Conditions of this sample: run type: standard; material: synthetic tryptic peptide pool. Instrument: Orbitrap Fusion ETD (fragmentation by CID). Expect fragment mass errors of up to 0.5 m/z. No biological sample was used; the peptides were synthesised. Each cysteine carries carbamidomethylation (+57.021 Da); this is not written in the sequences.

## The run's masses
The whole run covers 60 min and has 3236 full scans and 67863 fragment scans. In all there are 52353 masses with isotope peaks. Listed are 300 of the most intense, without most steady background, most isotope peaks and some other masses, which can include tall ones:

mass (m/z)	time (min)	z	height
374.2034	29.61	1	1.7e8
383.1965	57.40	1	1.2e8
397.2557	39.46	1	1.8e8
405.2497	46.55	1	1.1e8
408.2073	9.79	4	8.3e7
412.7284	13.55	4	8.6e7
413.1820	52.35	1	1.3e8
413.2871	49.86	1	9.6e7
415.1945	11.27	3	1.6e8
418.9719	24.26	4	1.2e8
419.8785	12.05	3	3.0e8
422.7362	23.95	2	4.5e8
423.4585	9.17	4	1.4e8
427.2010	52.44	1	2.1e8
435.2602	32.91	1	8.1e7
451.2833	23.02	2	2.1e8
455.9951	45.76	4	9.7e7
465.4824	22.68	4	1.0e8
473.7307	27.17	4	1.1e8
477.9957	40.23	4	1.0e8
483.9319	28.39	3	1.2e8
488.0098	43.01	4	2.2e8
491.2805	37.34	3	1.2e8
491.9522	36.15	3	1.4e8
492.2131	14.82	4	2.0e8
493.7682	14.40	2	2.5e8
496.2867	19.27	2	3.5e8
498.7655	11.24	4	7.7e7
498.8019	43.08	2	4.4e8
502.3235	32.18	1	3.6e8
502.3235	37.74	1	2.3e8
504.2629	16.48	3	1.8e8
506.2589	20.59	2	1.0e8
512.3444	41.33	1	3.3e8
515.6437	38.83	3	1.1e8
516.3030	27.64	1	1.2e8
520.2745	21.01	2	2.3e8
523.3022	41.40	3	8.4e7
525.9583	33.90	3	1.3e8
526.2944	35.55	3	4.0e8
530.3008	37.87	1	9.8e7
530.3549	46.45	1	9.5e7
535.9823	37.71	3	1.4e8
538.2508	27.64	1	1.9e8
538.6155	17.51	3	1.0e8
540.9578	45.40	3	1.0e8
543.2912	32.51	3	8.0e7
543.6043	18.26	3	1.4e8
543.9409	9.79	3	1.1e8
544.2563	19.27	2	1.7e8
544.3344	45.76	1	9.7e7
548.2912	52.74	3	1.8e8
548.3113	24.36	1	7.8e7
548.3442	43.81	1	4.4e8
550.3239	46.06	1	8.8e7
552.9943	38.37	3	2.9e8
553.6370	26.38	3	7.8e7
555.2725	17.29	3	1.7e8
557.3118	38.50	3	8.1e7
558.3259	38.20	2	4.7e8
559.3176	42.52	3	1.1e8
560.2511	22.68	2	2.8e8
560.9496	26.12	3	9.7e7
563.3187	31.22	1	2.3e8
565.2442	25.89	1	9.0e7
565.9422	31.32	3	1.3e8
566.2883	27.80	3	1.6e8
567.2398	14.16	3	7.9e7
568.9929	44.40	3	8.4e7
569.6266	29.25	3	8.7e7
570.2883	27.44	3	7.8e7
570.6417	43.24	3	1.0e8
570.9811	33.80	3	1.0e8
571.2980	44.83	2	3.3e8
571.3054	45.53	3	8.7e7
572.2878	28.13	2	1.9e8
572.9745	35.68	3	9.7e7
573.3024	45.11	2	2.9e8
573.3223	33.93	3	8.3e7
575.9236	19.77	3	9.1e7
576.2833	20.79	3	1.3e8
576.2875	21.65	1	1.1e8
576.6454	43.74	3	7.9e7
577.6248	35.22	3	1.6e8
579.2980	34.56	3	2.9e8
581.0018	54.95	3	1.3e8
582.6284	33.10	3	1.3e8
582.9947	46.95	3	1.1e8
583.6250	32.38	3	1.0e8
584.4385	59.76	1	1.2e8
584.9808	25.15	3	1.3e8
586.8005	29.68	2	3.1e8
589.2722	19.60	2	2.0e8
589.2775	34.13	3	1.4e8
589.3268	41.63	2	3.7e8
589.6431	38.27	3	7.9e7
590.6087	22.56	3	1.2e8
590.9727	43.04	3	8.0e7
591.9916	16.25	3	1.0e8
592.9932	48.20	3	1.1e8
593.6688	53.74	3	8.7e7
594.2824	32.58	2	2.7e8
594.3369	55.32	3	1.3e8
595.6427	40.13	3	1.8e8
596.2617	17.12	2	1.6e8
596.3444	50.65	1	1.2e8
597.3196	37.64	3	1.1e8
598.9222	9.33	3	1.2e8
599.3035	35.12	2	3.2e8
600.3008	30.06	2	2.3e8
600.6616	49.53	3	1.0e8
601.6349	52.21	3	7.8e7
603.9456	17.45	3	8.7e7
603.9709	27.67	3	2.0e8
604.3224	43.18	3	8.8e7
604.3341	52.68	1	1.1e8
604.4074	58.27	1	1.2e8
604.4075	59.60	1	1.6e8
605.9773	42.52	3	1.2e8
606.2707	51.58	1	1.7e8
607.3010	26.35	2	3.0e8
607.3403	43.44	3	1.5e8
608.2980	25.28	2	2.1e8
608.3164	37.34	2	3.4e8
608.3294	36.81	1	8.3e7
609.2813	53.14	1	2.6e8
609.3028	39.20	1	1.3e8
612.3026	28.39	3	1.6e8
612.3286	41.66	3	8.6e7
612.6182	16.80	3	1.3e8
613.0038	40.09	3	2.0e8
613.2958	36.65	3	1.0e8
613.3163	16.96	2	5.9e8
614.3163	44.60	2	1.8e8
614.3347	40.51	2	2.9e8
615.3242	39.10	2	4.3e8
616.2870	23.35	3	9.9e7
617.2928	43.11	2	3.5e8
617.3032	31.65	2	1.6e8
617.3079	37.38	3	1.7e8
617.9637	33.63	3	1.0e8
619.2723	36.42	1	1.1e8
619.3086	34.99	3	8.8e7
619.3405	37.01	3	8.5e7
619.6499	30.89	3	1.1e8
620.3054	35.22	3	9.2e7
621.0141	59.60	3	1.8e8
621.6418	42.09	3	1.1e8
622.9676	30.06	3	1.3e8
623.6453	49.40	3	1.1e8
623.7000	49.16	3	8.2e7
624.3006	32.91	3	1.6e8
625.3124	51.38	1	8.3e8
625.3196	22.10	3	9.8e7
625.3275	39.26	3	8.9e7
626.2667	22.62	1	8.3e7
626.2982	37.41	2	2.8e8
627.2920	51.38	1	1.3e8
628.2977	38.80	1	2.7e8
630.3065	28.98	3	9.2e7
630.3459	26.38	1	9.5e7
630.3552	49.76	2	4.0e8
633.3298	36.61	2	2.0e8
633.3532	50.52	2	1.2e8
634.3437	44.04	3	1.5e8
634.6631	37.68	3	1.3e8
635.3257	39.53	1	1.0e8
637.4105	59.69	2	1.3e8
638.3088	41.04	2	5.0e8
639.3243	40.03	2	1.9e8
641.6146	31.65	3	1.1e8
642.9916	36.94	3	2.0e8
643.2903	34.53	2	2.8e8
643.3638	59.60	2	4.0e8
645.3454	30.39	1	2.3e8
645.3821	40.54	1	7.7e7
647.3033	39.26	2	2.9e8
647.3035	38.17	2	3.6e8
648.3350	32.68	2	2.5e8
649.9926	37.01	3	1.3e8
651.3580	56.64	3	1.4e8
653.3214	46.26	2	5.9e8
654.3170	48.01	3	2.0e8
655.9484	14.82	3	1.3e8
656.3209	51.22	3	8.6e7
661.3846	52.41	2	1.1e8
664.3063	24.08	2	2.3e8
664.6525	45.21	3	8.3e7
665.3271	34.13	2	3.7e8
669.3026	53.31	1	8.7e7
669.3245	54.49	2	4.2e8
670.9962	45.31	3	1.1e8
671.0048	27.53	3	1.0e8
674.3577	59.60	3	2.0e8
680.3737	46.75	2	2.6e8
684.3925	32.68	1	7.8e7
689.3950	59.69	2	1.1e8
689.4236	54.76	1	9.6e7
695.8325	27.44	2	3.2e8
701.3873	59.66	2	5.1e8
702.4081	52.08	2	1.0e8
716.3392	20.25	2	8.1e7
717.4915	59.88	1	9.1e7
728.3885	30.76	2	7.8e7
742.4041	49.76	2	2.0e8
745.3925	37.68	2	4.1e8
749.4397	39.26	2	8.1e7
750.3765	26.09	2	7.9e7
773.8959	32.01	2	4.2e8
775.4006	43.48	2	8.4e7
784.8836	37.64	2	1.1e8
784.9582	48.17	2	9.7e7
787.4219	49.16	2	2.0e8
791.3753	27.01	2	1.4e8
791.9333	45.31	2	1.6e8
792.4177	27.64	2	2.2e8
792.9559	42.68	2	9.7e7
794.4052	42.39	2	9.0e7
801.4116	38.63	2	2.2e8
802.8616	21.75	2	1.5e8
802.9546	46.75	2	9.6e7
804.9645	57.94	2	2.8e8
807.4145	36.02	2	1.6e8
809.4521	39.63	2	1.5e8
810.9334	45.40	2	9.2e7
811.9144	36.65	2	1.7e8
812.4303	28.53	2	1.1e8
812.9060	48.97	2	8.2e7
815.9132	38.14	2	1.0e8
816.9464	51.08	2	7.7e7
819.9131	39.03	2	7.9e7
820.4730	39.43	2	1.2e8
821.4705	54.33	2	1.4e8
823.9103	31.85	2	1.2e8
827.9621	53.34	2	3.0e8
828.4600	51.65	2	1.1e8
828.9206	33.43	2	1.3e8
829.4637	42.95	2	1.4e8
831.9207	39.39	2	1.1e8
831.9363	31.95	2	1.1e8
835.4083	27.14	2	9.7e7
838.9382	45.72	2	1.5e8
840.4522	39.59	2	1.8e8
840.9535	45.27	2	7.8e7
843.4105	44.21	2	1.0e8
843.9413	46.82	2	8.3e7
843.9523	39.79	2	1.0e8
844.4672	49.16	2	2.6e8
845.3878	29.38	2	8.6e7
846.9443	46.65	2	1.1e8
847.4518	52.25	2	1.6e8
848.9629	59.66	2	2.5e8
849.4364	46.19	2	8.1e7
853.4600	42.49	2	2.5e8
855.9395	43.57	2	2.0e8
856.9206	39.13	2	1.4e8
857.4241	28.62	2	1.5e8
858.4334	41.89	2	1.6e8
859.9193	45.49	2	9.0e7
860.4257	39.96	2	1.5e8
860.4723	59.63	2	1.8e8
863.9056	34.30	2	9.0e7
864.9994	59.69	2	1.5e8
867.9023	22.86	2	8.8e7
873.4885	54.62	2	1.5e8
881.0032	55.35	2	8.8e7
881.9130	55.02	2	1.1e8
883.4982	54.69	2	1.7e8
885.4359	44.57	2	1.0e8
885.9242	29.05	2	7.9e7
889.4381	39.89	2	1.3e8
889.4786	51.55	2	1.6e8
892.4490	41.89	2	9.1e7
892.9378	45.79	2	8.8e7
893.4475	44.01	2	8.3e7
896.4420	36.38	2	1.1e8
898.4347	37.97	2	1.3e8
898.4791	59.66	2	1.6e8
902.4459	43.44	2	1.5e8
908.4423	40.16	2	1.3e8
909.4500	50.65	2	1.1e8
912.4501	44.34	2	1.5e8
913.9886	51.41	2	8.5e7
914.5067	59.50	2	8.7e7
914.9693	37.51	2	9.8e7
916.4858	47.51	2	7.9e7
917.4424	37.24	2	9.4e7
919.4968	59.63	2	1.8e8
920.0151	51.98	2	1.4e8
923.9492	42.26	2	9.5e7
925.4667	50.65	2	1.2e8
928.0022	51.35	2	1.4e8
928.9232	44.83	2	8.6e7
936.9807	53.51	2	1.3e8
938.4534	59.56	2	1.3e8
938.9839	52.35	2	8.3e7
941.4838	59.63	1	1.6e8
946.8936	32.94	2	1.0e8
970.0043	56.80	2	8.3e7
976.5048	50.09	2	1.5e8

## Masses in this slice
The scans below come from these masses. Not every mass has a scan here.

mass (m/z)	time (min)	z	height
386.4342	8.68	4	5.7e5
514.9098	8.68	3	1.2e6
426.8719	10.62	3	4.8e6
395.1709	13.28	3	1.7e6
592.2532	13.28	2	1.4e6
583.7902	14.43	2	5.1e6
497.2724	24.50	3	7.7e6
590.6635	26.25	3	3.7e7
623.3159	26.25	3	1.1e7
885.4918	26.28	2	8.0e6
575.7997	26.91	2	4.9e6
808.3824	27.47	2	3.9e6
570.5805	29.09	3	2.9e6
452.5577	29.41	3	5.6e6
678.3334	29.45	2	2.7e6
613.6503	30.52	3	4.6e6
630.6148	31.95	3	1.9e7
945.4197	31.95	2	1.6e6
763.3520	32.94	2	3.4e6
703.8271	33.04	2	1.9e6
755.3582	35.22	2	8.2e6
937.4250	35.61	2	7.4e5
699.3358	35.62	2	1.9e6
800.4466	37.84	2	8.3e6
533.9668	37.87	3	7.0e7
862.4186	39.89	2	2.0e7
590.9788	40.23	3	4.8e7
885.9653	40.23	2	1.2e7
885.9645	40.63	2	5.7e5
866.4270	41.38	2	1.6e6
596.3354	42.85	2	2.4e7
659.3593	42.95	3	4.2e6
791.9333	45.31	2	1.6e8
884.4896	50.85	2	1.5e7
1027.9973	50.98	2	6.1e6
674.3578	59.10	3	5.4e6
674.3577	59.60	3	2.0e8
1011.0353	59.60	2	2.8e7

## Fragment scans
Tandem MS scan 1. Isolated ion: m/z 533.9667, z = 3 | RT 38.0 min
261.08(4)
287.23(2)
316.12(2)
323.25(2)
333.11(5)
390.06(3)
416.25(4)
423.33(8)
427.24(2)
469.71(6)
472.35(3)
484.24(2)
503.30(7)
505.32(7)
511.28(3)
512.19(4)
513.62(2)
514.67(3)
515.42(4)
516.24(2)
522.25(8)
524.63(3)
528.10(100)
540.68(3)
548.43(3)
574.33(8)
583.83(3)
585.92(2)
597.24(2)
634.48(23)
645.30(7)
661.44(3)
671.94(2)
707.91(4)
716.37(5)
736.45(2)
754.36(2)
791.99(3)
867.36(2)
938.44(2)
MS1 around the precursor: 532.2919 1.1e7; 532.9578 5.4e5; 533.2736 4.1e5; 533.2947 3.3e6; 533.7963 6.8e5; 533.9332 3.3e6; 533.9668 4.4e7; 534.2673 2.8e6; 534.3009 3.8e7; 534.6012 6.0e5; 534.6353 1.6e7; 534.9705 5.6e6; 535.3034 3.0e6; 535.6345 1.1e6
Fragment matches:
parent-H2O+++ 528.10
y13++ 634.48
y5 574.33
y4 503.30
y6 645.30
y7 716.37
b3 333.11
b5-NH3 512.19
y2 261.08
y14++ 707.91
y3 390.06
b5-H2O 511.28
b10-NH3 938.44
y6++ 323.25
y12++ 585.92
Candidate: QGFPVGKGLAAALENK
Assignment confidence: very high, 99%

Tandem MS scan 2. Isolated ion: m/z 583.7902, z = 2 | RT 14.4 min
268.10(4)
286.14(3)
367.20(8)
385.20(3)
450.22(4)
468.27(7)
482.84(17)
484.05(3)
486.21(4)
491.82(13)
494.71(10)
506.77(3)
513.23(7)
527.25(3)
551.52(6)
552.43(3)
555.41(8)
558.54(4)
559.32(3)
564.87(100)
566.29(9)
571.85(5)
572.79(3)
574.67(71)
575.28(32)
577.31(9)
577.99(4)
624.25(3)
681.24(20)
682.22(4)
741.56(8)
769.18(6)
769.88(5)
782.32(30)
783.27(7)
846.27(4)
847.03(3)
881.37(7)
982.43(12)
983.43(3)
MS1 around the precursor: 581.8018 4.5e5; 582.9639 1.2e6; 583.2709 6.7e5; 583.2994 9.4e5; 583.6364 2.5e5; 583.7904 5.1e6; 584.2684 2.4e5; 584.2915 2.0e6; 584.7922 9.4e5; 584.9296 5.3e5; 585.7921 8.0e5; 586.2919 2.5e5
Fragment matches:
parent-H2O++ 574.67
y7 782.32
y6 681.24
y9-H2O++ 482.84
y9++ 491.82
y9 982.43
b4-H2O 367.20
y8 881.37
y7 isotope 783.27
b5-H2O 468.27
b5 486.21
y6 isotope 682.22
b3-H2O 268.10
y10++ 527.25
b3 286.14
y9 isotope 983.43
b4 385.20
y5 624.25
Candidate: IATVTGNM[Oxidation]ESK
Assignment confidence: very high, 99%

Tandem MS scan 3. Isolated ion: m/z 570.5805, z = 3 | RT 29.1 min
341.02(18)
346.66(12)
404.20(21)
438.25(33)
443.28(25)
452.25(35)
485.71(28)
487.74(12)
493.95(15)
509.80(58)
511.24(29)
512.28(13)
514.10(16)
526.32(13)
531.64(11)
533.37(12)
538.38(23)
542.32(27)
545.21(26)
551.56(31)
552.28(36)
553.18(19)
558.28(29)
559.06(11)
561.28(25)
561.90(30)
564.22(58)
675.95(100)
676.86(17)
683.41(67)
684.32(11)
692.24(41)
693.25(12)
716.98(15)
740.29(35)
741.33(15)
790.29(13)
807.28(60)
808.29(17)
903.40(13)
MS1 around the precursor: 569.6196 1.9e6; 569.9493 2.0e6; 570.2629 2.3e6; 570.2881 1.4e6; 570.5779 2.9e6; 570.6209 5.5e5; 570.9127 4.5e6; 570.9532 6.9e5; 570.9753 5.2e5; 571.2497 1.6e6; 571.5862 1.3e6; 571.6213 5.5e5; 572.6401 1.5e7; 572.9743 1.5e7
Fragment matches:
y7 807.28
b9++ 509.80
y6 692.24
b7 740.29
b8++ 452.25
y8++ 485.71
y5 545.21
b8-H2O++ 443.28
y7++ 404.20
y7 isotope 808.29
y9++ 514.10
b7 isotope 741.33
y7-NH3 790.29
b8 903.40
y6++ 346.66
y6 isotope 693.25
Candidate: TSHEDIGYDFEDGPK
Assignment confidence: high, 90%

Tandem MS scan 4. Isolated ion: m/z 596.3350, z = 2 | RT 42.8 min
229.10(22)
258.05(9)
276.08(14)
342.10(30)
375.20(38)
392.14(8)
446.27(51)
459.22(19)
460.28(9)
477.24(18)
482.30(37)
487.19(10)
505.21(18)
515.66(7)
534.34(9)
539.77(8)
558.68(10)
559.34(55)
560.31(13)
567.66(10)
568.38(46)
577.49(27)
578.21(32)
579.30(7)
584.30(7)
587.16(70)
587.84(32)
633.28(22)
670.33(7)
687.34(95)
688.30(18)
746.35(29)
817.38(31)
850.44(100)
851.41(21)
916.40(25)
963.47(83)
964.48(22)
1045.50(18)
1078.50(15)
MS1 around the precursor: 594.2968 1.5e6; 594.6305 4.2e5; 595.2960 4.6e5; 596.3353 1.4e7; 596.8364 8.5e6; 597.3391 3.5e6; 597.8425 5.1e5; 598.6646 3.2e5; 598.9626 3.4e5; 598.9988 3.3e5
Fragment matches:
y7 850.44
y6 687.34
y8 963.47
parent-H2O++ 587.16
y5 559.34
y4 446.27
y3 375.20
y8++ 482.30
b7 817.38
b3 342.10
b6 746.35
b8 916.40
b2 229.10
b5 633.28
y8 isotope 964.48
y7 isotope 851.41
a4 477.24
y6 isotope 688.30
b9 1045.50
b4 505.21
y9 1078.50
y2 276.08
y5 isotope 560.31
b4-H2O 487.19
y2-H2O 258.05
y9++ 539.77
y6-NH3 670.33
Candidate: LDLYQLAVEK
Assignment confidence: very high, 99%

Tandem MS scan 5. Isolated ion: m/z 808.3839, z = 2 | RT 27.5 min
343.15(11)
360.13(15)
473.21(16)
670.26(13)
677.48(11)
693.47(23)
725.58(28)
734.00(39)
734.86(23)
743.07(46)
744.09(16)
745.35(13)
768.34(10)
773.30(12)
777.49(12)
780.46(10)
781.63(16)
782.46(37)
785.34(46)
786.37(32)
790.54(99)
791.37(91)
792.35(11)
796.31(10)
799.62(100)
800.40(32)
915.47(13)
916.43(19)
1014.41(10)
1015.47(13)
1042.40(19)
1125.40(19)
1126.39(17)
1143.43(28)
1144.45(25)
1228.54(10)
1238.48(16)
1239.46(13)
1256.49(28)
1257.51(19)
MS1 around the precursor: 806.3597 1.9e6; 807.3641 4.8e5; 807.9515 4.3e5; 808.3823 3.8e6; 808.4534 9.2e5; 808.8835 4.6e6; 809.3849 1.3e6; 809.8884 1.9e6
Fragment matches:
parent-H2O++ 799.62
b7-H2O 785.34
b13++ 743.07
b10 1143.43
b11 1256.49
b10 isotope 1144.45
y12++ 693.47
b11 isotope 1257.51
b10-H2O 1125.40
y9 1042.40
b11-H2O 1238.48
y4 473.21
y3 360.13
b6-H2O 670.26
y3-NH3 343.15
y7-NH3 796.31
a11 1228.54
b9 1014.41
Candidate: ETNTKNDPNELNNL
Assignment confidence: very high, 99%

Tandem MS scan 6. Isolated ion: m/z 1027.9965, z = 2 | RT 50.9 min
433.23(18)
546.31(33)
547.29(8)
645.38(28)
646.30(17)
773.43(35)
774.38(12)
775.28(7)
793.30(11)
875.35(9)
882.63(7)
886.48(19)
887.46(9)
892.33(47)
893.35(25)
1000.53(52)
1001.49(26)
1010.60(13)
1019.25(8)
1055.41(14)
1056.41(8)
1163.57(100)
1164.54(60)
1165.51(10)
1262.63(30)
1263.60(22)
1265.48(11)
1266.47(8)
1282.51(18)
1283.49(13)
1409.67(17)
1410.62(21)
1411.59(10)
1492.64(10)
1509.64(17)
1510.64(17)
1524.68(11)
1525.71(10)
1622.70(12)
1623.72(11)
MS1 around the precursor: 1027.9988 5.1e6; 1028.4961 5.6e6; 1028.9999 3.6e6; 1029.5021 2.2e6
Fragment matches:
y9 1163.57
y9 isotope 1164.54
y8 1000.53
b7 892.33
y6 773.43
y4 546.31
y10 1262.63
y5 645.38
y8 isotope 1001.49
b7 isotope 893.35
y10 isotope 1263.60
b11 1410.62
y7 886.48
y3 433.23
b10 1282.51
b12 isotope 1510.64
y11 1409.67
b12 1509.64
b8 1055.41
b10 isotope 1283.49
y6 isotope 774.38
b13 1622.70
y12 1524.68
b13 isotope 1623.72
b10-NH3 1265.48
b6 793.30
b12-NH3 1492.64
b11 isotope 1411.59
y12 isotope 1525.71
y7 isotope 887.46
b7-NH3 875.35
b8 isotope 1056.41
y4 isotope 547.29
parent-H2O++ 1019.25
b10-NH3 isotope 1266.47
y14-H2O++ 882.63
Candidate: CLQEDFVYNLQVLEER
Assignment confidence: very high, 99%

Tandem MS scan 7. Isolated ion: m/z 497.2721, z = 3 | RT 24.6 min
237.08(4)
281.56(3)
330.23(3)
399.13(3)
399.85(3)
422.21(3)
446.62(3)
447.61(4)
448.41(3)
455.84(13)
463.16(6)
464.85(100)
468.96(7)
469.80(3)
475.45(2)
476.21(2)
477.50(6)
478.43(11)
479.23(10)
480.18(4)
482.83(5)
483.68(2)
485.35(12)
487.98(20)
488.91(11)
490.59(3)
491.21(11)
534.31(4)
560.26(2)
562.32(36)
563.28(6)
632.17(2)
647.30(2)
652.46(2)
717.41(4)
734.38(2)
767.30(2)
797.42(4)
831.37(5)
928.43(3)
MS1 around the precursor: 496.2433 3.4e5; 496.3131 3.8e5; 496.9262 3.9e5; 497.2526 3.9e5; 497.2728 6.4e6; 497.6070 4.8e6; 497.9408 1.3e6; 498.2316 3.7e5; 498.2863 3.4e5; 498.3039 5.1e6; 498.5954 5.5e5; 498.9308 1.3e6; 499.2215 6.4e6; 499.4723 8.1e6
Fragment matches:
y10++ 464.85
b5 562.32
y10-H2O++ 455.84
parent-H2O+++ 491.21
b4 463.16
b5 isotope 563.28
y9 831.37
b6++ 330.23
y10 928.43
b5++ 281.56
y6 560.26
y8 734.38
y7 647.30
Candidate: PEVHVPPSSAVSGVK
Assignment confidence: very high, 99%

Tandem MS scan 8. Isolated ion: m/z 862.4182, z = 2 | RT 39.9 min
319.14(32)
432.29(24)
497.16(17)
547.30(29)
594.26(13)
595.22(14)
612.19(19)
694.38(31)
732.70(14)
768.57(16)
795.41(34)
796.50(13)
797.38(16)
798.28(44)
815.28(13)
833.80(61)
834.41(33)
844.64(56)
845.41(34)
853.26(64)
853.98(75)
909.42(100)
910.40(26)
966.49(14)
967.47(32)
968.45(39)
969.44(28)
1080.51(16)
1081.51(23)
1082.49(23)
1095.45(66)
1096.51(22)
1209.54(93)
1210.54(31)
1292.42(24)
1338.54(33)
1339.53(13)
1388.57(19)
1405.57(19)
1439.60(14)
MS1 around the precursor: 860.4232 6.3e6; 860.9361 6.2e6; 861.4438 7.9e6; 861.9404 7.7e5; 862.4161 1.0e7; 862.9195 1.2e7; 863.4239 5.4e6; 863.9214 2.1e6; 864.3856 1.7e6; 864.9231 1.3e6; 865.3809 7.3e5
Fragment matches:
y8 909.42
y10 1209.54
y9 1095.45
parent-H2O++ 853.26
b7-NH3 798.28
y7 795.41
y11 1338.54
y3 319.14
y6 694.38
y10 isotope 1210.54
y5 547.30
y8 isotope 910.40
b11 1292.42
y4 432.29
y9 isotope 1096.51
b6-NH3 612.19
b12 1405.57
b12-NH3 1388.57
b5-H2O 497.16
y12 1439.60
y11 isotope 1339.53
y7 isotope 796.50
b7 815.28
Candidate: LGNTENWNTFDIATK
Assignment confidence: very high, 99%

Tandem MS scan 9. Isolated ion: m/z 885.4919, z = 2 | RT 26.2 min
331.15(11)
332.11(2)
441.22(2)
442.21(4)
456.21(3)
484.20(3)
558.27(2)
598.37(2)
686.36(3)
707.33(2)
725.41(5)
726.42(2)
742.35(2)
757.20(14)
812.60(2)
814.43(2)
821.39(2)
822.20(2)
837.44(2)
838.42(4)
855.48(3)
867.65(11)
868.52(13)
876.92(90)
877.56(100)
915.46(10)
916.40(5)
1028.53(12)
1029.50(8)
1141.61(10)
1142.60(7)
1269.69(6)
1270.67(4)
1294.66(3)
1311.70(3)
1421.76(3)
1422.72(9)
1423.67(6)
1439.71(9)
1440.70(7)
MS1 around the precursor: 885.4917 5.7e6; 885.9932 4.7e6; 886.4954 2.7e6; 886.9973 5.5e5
Fragment matches:
parent-H2O++ 876.92
y14++ 757.20
y9 1028.53
y3 331.15
y8 915.46
y10 1141.61
b13 1439.71
b13-NH3 1422.72
y9 isotope 1029.50
b13 isotope 1440.70
y10 isotope 1142.60
b13-NH3 isotope 1423.67
y11 1269.69
b7-NH3 725.41
y8 isotope 916.40
y11 isotope 1270.67
y4-NH3 442.21
b8-NH3 838.42
b8 855.48
b13-H2O 1421.76
y6 686.36
b12 1311.70
b5-NH3 484.20
b12-NH3 1294.66
b7-NH3 isotope 726.42
b7 742.35
b8-H2O 837.44
y7 814.43
y15++ 821.39
y5 558.27
y4-H2O 441.22
Candidate: QESGVKIITQQVQPSK
Assignment confidence: very high, 99%

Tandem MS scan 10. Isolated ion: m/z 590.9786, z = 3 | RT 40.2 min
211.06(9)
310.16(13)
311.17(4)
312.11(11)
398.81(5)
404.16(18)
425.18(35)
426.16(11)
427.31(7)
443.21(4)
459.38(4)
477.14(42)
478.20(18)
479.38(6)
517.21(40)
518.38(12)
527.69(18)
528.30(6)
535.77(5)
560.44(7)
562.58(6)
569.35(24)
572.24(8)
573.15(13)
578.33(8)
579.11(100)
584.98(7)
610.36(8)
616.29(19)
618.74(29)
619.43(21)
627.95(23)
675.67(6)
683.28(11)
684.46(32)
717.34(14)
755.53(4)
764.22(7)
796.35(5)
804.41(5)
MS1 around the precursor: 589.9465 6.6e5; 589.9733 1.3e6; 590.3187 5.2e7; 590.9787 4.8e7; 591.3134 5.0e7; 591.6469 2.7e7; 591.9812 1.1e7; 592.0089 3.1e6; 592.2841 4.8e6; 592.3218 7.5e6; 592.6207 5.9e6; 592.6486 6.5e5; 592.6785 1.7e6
Fragment matches:
y4 517.21
b13++ 684.46
b12-H2O++ 618.74
b11-H2O++ 569.35
b12++ 627.95
y5 616.29
y3 404.16
b10++ 527.69
y6 717.34
y4 isotope 518.38
b6 683.28
b11++ 578.33
parent-H2O+++ 584.98
b7 796.35
y10-H2O++ 535.77
y7 804.41
b7++ 398.81
Candidate: HLAFVDLGNSTVICPK
Assignment confidence: very high, 99%

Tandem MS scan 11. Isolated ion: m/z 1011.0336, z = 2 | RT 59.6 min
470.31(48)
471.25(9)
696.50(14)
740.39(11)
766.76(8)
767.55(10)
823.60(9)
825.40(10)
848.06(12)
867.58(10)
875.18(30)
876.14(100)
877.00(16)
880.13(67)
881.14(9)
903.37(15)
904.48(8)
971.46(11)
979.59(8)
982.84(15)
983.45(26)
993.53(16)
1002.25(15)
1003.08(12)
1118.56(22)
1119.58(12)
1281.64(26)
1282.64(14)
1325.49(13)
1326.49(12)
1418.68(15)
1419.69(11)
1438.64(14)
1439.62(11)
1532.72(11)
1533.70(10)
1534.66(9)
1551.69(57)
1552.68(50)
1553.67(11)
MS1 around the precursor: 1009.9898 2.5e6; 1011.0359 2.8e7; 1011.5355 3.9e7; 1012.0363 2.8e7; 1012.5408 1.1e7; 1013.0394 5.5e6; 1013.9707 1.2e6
Fragment matches:
y14++ 880.13
b12 1551.69
b12 isotope 1552.68
y4 470.31
y10 1281.64
y9 1118.56
parent-H2O++ 1002.25
b7 903.37
y11 1418.68
y10 isotope 1282.64
b11 1438.64
y6 696.50
b10 1325.49
b10 isotope 1326.49
y9 isotope 1119.58
b6 740.39
y11 isotope 1419.69
b11 isotope 1439.62
y12 1532.72
y8 971.46
y13++ 823.60
y12++ 766.76
b7 isotope 904.48
Candidate: FDLINHYFCDLLPLLK
Assignment confidence: very high, 99%

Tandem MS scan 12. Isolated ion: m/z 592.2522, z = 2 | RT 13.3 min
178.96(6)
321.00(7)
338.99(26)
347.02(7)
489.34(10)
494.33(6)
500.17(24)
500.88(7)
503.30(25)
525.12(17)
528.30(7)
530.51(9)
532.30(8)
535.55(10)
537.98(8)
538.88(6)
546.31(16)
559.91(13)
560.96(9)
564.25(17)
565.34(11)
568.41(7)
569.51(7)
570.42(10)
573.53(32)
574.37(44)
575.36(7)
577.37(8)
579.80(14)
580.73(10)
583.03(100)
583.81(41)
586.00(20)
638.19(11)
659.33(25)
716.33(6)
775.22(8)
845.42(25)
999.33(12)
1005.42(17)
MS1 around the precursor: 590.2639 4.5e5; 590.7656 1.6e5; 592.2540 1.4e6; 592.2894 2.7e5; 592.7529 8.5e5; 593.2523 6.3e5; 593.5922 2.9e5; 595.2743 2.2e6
Fragment matches:
parent-H2O++ 583.03
y2 338.99
b9++ 503.30
b8 845.42
b6 659.33
y8++ 500.17
y4 525.12
b9 1005.42
b5 546.31
y8 999.33
y5 638.19
y6 775.22
b5-H2O 528.30
y2-H2O 321.00
y1 178.96
b7 716.33
Candidate: LASHHIGECC
Assignment confidence: very high, 99%

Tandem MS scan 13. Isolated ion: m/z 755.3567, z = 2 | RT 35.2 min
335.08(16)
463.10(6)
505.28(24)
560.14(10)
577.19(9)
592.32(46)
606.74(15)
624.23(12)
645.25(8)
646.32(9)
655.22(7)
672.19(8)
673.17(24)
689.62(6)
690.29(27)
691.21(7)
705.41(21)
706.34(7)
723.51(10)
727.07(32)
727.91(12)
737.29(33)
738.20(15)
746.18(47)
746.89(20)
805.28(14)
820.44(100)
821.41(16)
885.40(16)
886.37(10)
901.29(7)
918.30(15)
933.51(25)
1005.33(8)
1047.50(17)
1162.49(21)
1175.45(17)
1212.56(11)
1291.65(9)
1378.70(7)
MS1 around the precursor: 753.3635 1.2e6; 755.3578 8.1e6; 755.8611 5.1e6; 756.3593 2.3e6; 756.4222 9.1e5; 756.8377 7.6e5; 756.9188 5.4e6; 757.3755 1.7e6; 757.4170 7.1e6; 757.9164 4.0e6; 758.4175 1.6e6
Fragment matches:
y8 820.44
parent-H2O++ 746.18
y6 592.32
b6 690.29
y9 933.51
b6-NH3 673.17
y5 505.28
y7 705.41
y11 1162.49
b11 1175.45
y10 1047.50
y3 335.08
y8 isotope 821.41
b8 918.30
b7 805.28
b5-NH3 560.14
b5 577.19
y12++ 646.32
y12 1291.65
b9 1005.33
b6-H2O 672.19
y7 isotope 706.34
y13 1378.70
b8-NH3 901.29
b6 isotope 691.21
b4 463.10
y13++ 689.62
Candidate: MSEDNIDLSGLSTK
Assignment confidence: very high, 99%

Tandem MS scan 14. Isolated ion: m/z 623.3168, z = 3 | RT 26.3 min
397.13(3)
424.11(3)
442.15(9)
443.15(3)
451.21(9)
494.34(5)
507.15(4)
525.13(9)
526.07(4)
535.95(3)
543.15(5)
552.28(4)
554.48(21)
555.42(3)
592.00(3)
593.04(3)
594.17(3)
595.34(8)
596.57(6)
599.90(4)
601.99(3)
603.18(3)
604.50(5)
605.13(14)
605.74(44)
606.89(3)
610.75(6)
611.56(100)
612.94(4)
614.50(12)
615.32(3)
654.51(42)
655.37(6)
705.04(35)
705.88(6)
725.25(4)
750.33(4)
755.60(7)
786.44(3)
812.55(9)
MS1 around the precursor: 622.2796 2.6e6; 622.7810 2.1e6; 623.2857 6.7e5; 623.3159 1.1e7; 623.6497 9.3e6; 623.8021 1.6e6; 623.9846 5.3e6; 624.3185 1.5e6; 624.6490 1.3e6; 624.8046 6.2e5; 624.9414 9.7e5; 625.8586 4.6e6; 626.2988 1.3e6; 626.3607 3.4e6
Fragment matches:
y11++ 654.51
y12++ 705.04
y9++ 554.48
b4-H2O 442.15
y14++ 812.55
y13++ 755.60
y6 750.33
Candidate: EDNTTSIKTQM[Oxidation]ELTIK
Assignment confidence: very high, 99%

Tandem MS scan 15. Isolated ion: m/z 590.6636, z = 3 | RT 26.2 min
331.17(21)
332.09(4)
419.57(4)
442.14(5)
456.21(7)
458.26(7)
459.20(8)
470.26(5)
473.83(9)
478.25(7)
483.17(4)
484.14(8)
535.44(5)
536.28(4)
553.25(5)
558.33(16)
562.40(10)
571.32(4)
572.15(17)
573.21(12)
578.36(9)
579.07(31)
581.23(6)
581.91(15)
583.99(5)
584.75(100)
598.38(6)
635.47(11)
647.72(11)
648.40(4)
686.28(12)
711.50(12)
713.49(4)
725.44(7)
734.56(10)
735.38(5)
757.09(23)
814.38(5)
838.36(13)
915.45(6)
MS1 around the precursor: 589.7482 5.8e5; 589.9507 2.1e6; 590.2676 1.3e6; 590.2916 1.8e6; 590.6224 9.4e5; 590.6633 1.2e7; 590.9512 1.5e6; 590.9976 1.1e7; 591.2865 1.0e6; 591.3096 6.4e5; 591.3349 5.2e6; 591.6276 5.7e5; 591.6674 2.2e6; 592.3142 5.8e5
Same neutral mass as scan 9, at another charge and at about the same time. Shared peaks include scan 9's y3, y5, y6, y7, y8 and y14++.
Fragment matches:
parent-H2O+++ 584.75
y14++ 757.09
y3 331.17
y5 558.33
y6 686.28
b13-H2O++ 711.50
y11++ 635.47
y10-H2O++ 562.40
b5-NH3 484.14
y4 459.20
y8++ 458.26
b7-NH3 725.44
y8 915.45
y7 814.38
b5-H2O 483.17
y13++ 713.49
y10++ 571.32
Candidate: QESGVKIITQQVQPSK
Assignment confidence: very high, 99%

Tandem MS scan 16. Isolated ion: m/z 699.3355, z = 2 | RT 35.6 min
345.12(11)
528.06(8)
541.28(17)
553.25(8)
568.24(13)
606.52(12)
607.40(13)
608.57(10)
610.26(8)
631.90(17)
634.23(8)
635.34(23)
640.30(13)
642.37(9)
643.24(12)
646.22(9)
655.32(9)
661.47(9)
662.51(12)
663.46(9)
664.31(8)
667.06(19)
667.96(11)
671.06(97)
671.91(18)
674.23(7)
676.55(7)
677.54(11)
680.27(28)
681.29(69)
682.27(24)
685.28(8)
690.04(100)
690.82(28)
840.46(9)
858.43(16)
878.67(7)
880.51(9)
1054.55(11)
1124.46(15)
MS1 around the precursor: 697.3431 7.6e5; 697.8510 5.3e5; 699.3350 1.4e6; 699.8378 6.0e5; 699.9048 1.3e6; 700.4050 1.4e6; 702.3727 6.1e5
Fragment matches:
parent-H2O++ 690.04
y10 1124.46
y3-H2O 345.12
y8 880.51
Candidate: LCDESGFLIESK
Assignment confidence: low, 40%
Alternatives: NKRENTSSLGYE [very low, 30%]
The evidence is split between these peptides.

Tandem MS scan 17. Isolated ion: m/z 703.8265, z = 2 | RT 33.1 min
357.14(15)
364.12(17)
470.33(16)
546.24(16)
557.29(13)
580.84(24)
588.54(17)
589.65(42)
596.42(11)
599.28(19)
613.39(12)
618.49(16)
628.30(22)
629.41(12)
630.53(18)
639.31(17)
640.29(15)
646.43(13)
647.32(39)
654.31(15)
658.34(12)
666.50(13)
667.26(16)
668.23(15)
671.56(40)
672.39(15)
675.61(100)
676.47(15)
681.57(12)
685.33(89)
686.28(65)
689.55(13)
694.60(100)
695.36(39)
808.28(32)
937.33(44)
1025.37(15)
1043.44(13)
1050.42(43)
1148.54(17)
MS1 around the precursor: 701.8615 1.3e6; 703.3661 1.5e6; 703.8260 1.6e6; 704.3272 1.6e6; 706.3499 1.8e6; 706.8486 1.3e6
Fragment matches:
parent-H2O++ 694.60
y8 937.33
y9 1050.42
y10++ 589.65
y7 808.28
y10-H2O++ 580.84
b5 599.28
y3 364.12
b4 470.33
b3 357.14
b9-H2O 1025.37
b9 1043.44
y11++ 646.43
Candidate: DLQLEDDTIGCK
Assignment confidence: very high, 99%

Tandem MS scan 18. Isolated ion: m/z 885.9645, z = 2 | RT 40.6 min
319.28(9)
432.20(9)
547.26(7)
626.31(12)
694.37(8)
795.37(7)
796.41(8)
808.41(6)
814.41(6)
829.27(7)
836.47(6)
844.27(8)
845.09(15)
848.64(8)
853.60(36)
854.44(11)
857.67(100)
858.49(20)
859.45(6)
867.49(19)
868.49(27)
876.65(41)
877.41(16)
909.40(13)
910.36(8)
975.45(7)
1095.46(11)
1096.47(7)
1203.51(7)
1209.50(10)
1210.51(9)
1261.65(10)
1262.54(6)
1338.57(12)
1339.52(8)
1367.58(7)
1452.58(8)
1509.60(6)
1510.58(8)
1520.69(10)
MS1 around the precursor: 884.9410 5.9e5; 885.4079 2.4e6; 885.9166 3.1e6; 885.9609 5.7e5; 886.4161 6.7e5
Fragment matches:
parent-H2O++ 876.65
b8 853.60
b8 isotope 854.44
y14 1520.69
b7 796.41
b14-NH3 1510.58
y11 1203.51
y9 975.45
b13 1367.58
b8-NH3 836.47
b14-H2O 1509.60
y15-H2O++ 808.41
Candidate: HLAFVDLGNSTVICPK
Assignment confidence: high, 90%

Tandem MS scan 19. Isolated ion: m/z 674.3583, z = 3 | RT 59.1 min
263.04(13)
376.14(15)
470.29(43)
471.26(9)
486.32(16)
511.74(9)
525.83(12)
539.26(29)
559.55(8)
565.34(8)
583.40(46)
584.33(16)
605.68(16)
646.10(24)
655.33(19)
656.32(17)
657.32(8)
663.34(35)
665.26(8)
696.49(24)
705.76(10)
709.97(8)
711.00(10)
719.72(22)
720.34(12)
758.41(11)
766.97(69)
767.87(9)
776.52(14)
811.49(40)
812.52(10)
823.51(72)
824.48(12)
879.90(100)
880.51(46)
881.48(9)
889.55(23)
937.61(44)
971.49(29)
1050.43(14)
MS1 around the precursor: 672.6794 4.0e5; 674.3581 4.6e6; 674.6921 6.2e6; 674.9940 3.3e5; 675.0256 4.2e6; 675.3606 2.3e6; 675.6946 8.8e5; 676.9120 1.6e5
The same neutral mass as scan 11, in a different charge state. The peaks in common include scan 11's y4, y6, y8, y12++, y13++ and y14++.
Fragment matches:
y14++ 879.90
y13++ 823.51
y12++ 766.97
y5 583.40
y15++ 937.61
y4 470.29
y7 811.49
b10++ 663.34
y8 971.49
y6 696.49
b11++ 719.72
y8++ 486.32
y5 isotope 584.33
b9++ 605.68
b3 376.14
b12++ 776.52
b8 1050.43
b2 263.04
b8++ 525.83
b11-H2O++ 711.00
y7 isotope 812.52
y12+++ 511.74
y11++ 709.97
y5-H2O 565.34
Candidate: FDLINHYFCDLLPLLK
Assignment confidence: very high, 99%

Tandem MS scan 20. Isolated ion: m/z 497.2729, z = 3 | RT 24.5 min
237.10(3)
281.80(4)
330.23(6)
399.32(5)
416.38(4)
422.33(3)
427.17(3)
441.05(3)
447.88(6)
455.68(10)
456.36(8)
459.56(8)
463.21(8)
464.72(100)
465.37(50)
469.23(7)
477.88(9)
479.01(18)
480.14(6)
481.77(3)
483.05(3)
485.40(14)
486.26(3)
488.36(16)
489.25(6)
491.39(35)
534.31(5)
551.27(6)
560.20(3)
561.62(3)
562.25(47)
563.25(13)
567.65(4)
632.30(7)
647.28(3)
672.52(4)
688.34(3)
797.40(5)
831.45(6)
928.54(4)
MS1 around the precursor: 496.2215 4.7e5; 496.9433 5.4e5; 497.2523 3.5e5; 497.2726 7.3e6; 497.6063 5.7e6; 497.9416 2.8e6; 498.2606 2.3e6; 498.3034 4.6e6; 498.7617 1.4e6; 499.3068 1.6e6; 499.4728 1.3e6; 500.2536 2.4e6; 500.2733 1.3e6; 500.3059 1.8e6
The same precursor as scan 7 and at about the same time. Shared peaks include scan 7's b5, b5++, b6++, y6, y7, y9, y10 and y10++.
Fragment matches:
y10++ 464.72
b5 562.25
parent-H2O+++ 491.39
b5 isotope 563.25
y10-H2O++ 455.68
b4 463.21
y13++ 632.30
y9 831.45
b6++ 330.23
y10 928.54
b14++ 672.52
b5++ 281.80
y7 647.28
y6 560.20
Candidate: PEVHVPPSSAVSGVK
Assignment confidence: very high, 99%

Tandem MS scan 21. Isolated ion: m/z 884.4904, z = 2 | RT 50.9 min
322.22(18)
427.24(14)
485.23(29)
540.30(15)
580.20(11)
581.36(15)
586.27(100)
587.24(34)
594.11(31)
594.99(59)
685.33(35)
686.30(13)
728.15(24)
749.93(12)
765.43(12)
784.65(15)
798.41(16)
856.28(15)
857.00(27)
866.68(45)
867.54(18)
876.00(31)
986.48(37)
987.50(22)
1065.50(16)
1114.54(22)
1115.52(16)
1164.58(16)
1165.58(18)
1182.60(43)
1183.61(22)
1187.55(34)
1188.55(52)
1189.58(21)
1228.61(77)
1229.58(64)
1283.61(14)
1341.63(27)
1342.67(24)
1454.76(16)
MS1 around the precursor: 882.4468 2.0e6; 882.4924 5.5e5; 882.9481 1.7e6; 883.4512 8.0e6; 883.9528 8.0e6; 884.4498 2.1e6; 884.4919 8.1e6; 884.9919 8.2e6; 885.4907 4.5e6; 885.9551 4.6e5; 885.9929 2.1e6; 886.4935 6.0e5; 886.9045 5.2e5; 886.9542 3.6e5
Fragment matches: no assignments
Candidate: none found

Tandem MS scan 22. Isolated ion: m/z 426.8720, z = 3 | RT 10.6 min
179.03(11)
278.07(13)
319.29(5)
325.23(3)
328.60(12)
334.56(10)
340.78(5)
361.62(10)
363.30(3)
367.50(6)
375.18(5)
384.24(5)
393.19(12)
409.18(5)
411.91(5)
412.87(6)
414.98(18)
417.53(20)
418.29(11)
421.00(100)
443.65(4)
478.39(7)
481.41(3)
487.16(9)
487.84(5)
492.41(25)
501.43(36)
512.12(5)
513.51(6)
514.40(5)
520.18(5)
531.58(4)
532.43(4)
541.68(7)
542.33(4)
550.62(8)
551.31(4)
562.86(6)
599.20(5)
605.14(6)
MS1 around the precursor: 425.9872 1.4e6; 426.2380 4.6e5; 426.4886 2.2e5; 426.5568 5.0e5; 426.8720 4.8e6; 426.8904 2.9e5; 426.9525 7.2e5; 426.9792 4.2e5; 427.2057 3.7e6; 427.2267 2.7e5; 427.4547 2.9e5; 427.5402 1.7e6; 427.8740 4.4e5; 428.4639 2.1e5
Fragment matches:
parent-H2O+++ 421.00
b9++ 501.43
b9-H2O++ 492.41
y2 278.07
b3 or y7++ 393.19
y1 179.03
b9+++ 334.56
b10++ 550.62
b6++ 340.78
y5 599.20
y8++ 443.65
b5 551.31
Candidate: RVHTGESPHVC
Assignment confidence: very high, 99%

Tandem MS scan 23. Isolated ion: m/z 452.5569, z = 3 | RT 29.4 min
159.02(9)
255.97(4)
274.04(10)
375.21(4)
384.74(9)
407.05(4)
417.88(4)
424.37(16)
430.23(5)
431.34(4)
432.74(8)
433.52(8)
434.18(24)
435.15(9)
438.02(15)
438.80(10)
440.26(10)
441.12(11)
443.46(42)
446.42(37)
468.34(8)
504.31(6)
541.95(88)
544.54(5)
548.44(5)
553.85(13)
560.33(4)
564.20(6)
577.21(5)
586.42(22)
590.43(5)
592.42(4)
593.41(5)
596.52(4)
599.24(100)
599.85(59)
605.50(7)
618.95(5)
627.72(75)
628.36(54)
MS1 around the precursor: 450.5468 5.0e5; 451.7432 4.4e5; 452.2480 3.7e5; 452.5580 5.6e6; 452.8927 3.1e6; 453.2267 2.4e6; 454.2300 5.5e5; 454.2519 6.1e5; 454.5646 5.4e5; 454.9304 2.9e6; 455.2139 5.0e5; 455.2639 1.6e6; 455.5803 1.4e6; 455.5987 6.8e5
Fragment matches:
y9++ 599.24
y8++ 541.95
y10++ 627.72
parent-H2O+++ 446.42
b3 274.04
b2 159.02
y7++ 468.34
b10++ 605.50
y4 504.31
b5 577.21
b3-H2O 255.97
y3 375.21
Candidate: TGDFRFQEIDK
Assignment confidence: very high, 99%

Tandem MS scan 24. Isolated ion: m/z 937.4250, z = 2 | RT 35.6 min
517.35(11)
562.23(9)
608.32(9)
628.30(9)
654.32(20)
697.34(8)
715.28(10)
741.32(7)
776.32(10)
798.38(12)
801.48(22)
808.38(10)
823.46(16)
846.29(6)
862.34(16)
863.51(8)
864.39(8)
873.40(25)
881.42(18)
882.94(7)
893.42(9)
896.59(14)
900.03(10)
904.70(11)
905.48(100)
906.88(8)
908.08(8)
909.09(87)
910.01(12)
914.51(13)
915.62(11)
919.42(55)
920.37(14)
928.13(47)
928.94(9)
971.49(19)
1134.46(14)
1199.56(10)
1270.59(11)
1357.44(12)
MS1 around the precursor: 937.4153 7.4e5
Fragment matches:
parent-H2O++ 928.13
y7 801.48
y6 654.32
y9 971.49
y10 1134.46
y8 914.51
b11 1357.44
y14++ 798.38
y5 517.35
y15++ 864.39
Candidate: FMGEM[Oxidation]QYGLFHGEGVR
Assignment confidence: high, 90%
Alternatives: FM[Oxidation]GEMQYGLFHGEGVR [very low, 10%]
The site of the modification is ambiguous.

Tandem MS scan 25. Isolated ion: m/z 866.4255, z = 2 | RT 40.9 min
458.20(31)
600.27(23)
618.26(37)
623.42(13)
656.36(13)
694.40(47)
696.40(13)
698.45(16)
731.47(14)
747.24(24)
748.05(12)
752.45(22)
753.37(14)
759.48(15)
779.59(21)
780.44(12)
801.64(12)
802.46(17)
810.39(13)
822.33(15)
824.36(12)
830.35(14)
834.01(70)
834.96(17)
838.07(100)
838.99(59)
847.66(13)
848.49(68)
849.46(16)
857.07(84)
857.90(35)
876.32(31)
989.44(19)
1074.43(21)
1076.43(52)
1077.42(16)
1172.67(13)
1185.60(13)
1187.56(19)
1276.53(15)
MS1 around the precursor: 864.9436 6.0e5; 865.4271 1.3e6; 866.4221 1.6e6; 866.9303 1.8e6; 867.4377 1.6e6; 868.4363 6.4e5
Fragment matches:
parent-H2O++ 857.07
y8 1076.43
y4 618.26
y6 876.32
y3 458.20
y5 747.24
y4-H2O 600.27
y12++ 752.45
y7 989.44
y8 isotope 1077.42
y10 1276.53
b6 656.36
y5 isotope 748.05
Candidate: VEVQSLSLEECPWR
Assignment confidence: very high, 99%

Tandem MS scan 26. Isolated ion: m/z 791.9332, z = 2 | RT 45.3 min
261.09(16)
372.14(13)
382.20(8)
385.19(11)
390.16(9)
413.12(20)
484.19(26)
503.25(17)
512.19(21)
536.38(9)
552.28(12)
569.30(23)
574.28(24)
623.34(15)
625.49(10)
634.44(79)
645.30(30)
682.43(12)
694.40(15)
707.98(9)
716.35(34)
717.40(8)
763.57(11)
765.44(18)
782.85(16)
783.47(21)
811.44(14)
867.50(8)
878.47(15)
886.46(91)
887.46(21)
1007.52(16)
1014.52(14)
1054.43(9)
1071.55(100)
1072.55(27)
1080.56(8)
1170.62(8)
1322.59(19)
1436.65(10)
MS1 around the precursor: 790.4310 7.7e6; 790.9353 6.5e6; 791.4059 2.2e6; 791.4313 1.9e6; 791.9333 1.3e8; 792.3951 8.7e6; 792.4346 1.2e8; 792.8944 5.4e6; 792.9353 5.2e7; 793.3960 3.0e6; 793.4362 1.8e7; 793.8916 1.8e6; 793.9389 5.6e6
Compared with scan 1, the neutral mass is about 17.03 Da lighter. Shared peaks include scan 1's y2, y3, y4, y5, y6, y7, y13++ and y14++.
Fragment matches:
y11 1071.55
y9 886.46
y13++ 634.44
y7 716.35
y6 645.30
y11 isotope 1072.55
a5 484.19
y5 574.28
b6 569.30
b5 512.19
y9 isotope 887.46
b4 413.12
b14 1322.59
y4 503.25
y2 261.09
parent-H2O++ 782.85
y8-H2O 811.44
y10 1014.52
y3-H2O 372.14
b6-NH3 552.28
a4 385.19
y13-H2O++ 625.49
b15 1436.65
y14++ 707.98
y3 390.16
y11++ 536.38
b12 1080.56
y12 1170.62
b9 867.50
y7 isotope 717.40
Candidate: [Gln->pyro-Glu]-QGFPVGKGLAAALENK
Assignment confidence: very high, 99%

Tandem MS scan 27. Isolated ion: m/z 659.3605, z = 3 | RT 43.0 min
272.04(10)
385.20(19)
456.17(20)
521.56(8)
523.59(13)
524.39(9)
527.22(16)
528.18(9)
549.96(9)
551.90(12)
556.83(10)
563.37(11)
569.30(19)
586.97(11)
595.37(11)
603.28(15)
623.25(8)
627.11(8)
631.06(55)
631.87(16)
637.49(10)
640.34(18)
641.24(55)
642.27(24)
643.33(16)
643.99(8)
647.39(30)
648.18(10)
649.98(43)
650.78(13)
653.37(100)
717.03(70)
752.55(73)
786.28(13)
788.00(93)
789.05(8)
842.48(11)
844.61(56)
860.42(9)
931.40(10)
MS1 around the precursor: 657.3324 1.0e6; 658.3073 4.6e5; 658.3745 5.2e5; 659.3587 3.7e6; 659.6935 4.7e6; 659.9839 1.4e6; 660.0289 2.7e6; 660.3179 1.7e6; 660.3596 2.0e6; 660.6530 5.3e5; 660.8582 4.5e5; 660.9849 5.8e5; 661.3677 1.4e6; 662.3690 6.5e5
Fragment matches:
parent-H2O+++ 653.37
y14++ 788.00
y13++ 752.55
y12++ 717.03
y15++ 844.61
y5 631.06
b4-NH3 456.17
b3-NH3 385.20
b5-NH3 527.22
y5 isotope 631.87
b9++ 523.59
y7-H2O or b15-H2O++ 842.48
y10++ 586.97
y8 931.40
b2-NH3 272.04
b10-H2O++ 549.96
y7 860.42
b11++ 623.25
y9-H2O++ 521.56
Candidate: QCIAAFLLQAQTENIKK
Assignment confidence: very high, 99%

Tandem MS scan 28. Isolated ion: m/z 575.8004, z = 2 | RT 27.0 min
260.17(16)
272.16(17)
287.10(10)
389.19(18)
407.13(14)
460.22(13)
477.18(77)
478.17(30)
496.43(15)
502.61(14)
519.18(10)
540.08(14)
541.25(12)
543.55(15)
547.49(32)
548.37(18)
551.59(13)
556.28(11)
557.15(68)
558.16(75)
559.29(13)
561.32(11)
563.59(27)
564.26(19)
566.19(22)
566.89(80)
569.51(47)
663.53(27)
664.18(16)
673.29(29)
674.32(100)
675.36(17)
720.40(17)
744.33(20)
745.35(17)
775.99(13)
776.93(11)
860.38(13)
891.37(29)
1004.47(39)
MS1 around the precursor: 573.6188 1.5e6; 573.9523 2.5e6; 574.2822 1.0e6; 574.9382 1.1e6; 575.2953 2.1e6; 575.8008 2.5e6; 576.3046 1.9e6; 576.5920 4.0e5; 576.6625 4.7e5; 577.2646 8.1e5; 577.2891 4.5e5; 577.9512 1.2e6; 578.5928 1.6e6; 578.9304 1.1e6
Fragment matches:
y6 674.32
parent-H2O++ 566.89
b4 477.18
b9 1004.47
b6 673.29
b8 891.37
b7 744.33
b3-NH3 or y3-H2O 389.19
y6 isotope 675.36
y7 745.35
y2 260.17
y3 407.13
b4-NH3 or y4-H2O 460.22
b5-H2O 556.28
Candidate: KNYAPVAM[Oxidation]LQ
Assignment confidence: very high, 99%

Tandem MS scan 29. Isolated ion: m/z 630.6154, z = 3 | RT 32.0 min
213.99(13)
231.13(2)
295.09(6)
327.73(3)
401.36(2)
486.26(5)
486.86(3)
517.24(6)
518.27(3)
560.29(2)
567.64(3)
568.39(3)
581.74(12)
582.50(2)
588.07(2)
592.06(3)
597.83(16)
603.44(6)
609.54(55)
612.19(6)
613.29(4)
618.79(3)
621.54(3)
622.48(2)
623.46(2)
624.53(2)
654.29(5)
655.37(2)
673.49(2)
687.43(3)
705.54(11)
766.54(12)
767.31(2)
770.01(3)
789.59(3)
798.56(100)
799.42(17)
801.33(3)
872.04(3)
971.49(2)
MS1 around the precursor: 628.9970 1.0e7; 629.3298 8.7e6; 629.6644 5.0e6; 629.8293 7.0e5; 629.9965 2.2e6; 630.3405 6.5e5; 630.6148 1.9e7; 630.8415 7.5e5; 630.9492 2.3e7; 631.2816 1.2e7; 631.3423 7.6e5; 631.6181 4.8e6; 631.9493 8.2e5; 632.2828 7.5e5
Relative to scan 24, the neutral mass is about 15.99 Da heavier. The peaks in common include that scan's y5, y6, y7, y9 and y14++. Moved by the same mass, divided by the ion's charge: scan 24's y15++ to 872.04.
Fragment matches:
y14++ 798.56
b10-H2O++ 609.54
y15+++ 581.74
y12++ 705.54
b2 295.09
y5 517.24
y6 654.29
y9++ 486.26
y7 801.33
y15++ 872.04
y6++ 327.73
b11++ 687.43
y13++ 770.01
b10++ 618.79
y9 971.49
y7++ 401.36
y6 isotope 655.37
Candidate: FM[Oxidation]GEM[Oxidation]QYGLFHGEGVR
Assignment confidence: very high, 99%

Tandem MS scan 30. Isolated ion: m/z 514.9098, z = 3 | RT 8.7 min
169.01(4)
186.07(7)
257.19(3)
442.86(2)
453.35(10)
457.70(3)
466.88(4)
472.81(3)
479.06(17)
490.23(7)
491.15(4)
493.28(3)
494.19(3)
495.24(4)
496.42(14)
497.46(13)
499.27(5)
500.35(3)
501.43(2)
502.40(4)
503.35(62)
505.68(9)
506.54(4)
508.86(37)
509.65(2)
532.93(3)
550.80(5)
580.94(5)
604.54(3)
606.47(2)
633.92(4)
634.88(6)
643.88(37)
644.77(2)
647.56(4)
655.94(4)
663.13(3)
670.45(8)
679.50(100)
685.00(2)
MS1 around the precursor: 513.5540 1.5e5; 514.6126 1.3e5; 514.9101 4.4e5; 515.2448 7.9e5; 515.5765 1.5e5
Fragment matches:
y13++ 679.50
parent-H2O+++ 508.86
y12++ 643.88
y4 496.42
y13+++ 453.35
b2 186.07
y10++ 550.80
b12++ 580.94
b10++ 466.88
b3 257.19
b14++ 685.00
Candidate: GQAGEGHHTGDLAHR
Assignment confidence: very high, 99%

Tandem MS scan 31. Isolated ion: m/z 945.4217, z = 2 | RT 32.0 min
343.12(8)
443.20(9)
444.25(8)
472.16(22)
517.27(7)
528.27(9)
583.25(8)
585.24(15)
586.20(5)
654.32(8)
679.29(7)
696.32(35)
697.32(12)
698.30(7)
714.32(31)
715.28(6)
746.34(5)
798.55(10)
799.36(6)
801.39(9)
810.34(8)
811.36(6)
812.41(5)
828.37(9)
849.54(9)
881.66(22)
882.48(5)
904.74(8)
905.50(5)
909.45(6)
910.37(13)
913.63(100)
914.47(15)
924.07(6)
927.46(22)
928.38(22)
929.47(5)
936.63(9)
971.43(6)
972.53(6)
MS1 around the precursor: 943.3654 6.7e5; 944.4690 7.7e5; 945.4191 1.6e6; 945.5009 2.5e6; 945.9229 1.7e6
Same neutral mass as scan 29, in a different charge state and at about the same time. Recurring here: scan 29's y5, y6, y7, y9 and y14++.
Fragment matches:
y12-H2O++ 696.32
y14++ 798.55
parent-H2O++ 936.63
y4-NH3 443.20
y7 801.39
y6 654.32
y5 517.27
y9 971.43
Candidate: FM[Oxidation]GEM[Oxidation]QYGLFHGEGVR
Assignment confidence: high, 90%

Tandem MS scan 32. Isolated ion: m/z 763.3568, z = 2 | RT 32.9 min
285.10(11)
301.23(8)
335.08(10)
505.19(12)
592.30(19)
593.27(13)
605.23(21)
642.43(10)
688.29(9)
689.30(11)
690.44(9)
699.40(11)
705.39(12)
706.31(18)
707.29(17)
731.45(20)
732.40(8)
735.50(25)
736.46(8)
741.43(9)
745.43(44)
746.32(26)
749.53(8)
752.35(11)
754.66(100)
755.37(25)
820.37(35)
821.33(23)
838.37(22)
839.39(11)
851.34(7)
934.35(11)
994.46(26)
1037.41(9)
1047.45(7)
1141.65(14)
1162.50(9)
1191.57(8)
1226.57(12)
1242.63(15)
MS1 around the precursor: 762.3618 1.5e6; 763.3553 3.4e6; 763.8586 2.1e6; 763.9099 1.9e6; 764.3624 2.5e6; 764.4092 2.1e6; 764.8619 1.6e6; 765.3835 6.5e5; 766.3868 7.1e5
Relative to scan 13, the neutral mass is about 16.00 Da heavier. The peaks in common include that scan's y3, y5, y6, y7, y8, y10 and y11. Shifted by that mass: scan 13's b6 to 706.31, b8 to 934.35, b11 to 1191.57.
Fragment matches:
parent-H2O++ 754.66
y8 820.37
y6 592.30
b6 706.31
y5 505.19
y7 705.39
b8 934.35
b6-NH3 689.30
y3 335.08
b6-H2O or y7-NH3 688.29
y11 1162.50
b11 1191.57
y10 1047.45
Candidate: M[Oxidation]SEDNIDLSGLSTK
Assignment confidence: very high, 99%

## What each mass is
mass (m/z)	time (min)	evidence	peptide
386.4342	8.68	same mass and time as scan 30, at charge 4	GQAGEGHHTGDLAHR
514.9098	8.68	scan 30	GQAGEGHHTGDLAHR
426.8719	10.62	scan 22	RVHTGESPHVC
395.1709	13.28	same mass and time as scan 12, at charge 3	LASHHIGECC
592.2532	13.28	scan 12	LASHHIGECC
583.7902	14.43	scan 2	IATVTGNM[Oxidation]ESK
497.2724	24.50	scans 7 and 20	PEVHVPPSSAVSGVK
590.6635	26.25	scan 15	QESGVKIITQQVQPSK
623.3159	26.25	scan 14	EDNTTSIKTQM[Oxidation]ELTIK
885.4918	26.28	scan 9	QESGVKIITQQVQPSK
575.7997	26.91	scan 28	KNYAPVAM[Oxidation]LQ
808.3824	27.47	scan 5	ETNTKNDPNELNNL
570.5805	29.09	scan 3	TSHEDIGYDFEDGPK
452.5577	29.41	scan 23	TGDFRFQEIDK
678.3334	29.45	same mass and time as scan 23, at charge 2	TGDFRFQEIDK
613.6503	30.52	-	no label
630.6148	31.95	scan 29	FM[Oxidation]GEM[Oxidation]QYGLFHGEGVR
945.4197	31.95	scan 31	FM[Oxidation]GEM[Oxidation]QYGLFHGEGVR
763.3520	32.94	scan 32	M[Oxidation]SEDNIDLSGLSTK
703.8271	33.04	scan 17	DLQLEDDTIGCK
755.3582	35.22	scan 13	MSEDNIDLSGLSTK
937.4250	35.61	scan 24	FMGEM[Oxidation]QYGLFHGEGVR (site uncertain)
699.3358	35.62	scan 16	LCDESGFLIESK (only a guess)
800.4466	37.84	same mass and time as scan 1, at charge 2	QGFPVGKGLAAALENK
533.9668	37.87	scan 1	QGFPVGKGLAAALENK
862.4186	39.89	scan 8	LGNTENWNTFDIATK
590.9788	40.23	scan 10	HLAFVDLGNSTVICPK
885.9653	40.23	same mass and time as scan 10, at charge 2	HLAFVDLGNSTVICPK
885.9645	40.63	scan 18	HLAFVDLGNSTVICPK
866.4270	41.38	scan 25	VEVQSLSLEECPWR
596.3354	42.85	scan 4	LDLYQLAVEK
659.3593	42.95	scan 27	QCIAAFLLQAQTENIKK
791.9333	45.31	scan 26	[Gln->pyro-Glu]-QGFPVGKGLAAALENK
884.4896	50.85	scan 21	no label
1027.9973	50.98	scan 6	CLQEDFVYNLQVLEER
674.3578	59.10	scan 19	FDLINHYFCDLLPLLK
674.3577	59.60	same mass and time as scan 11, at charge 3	FDLINHYFCDLLPLLK
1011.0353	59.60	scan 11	FDLINHYFCDLLPLLK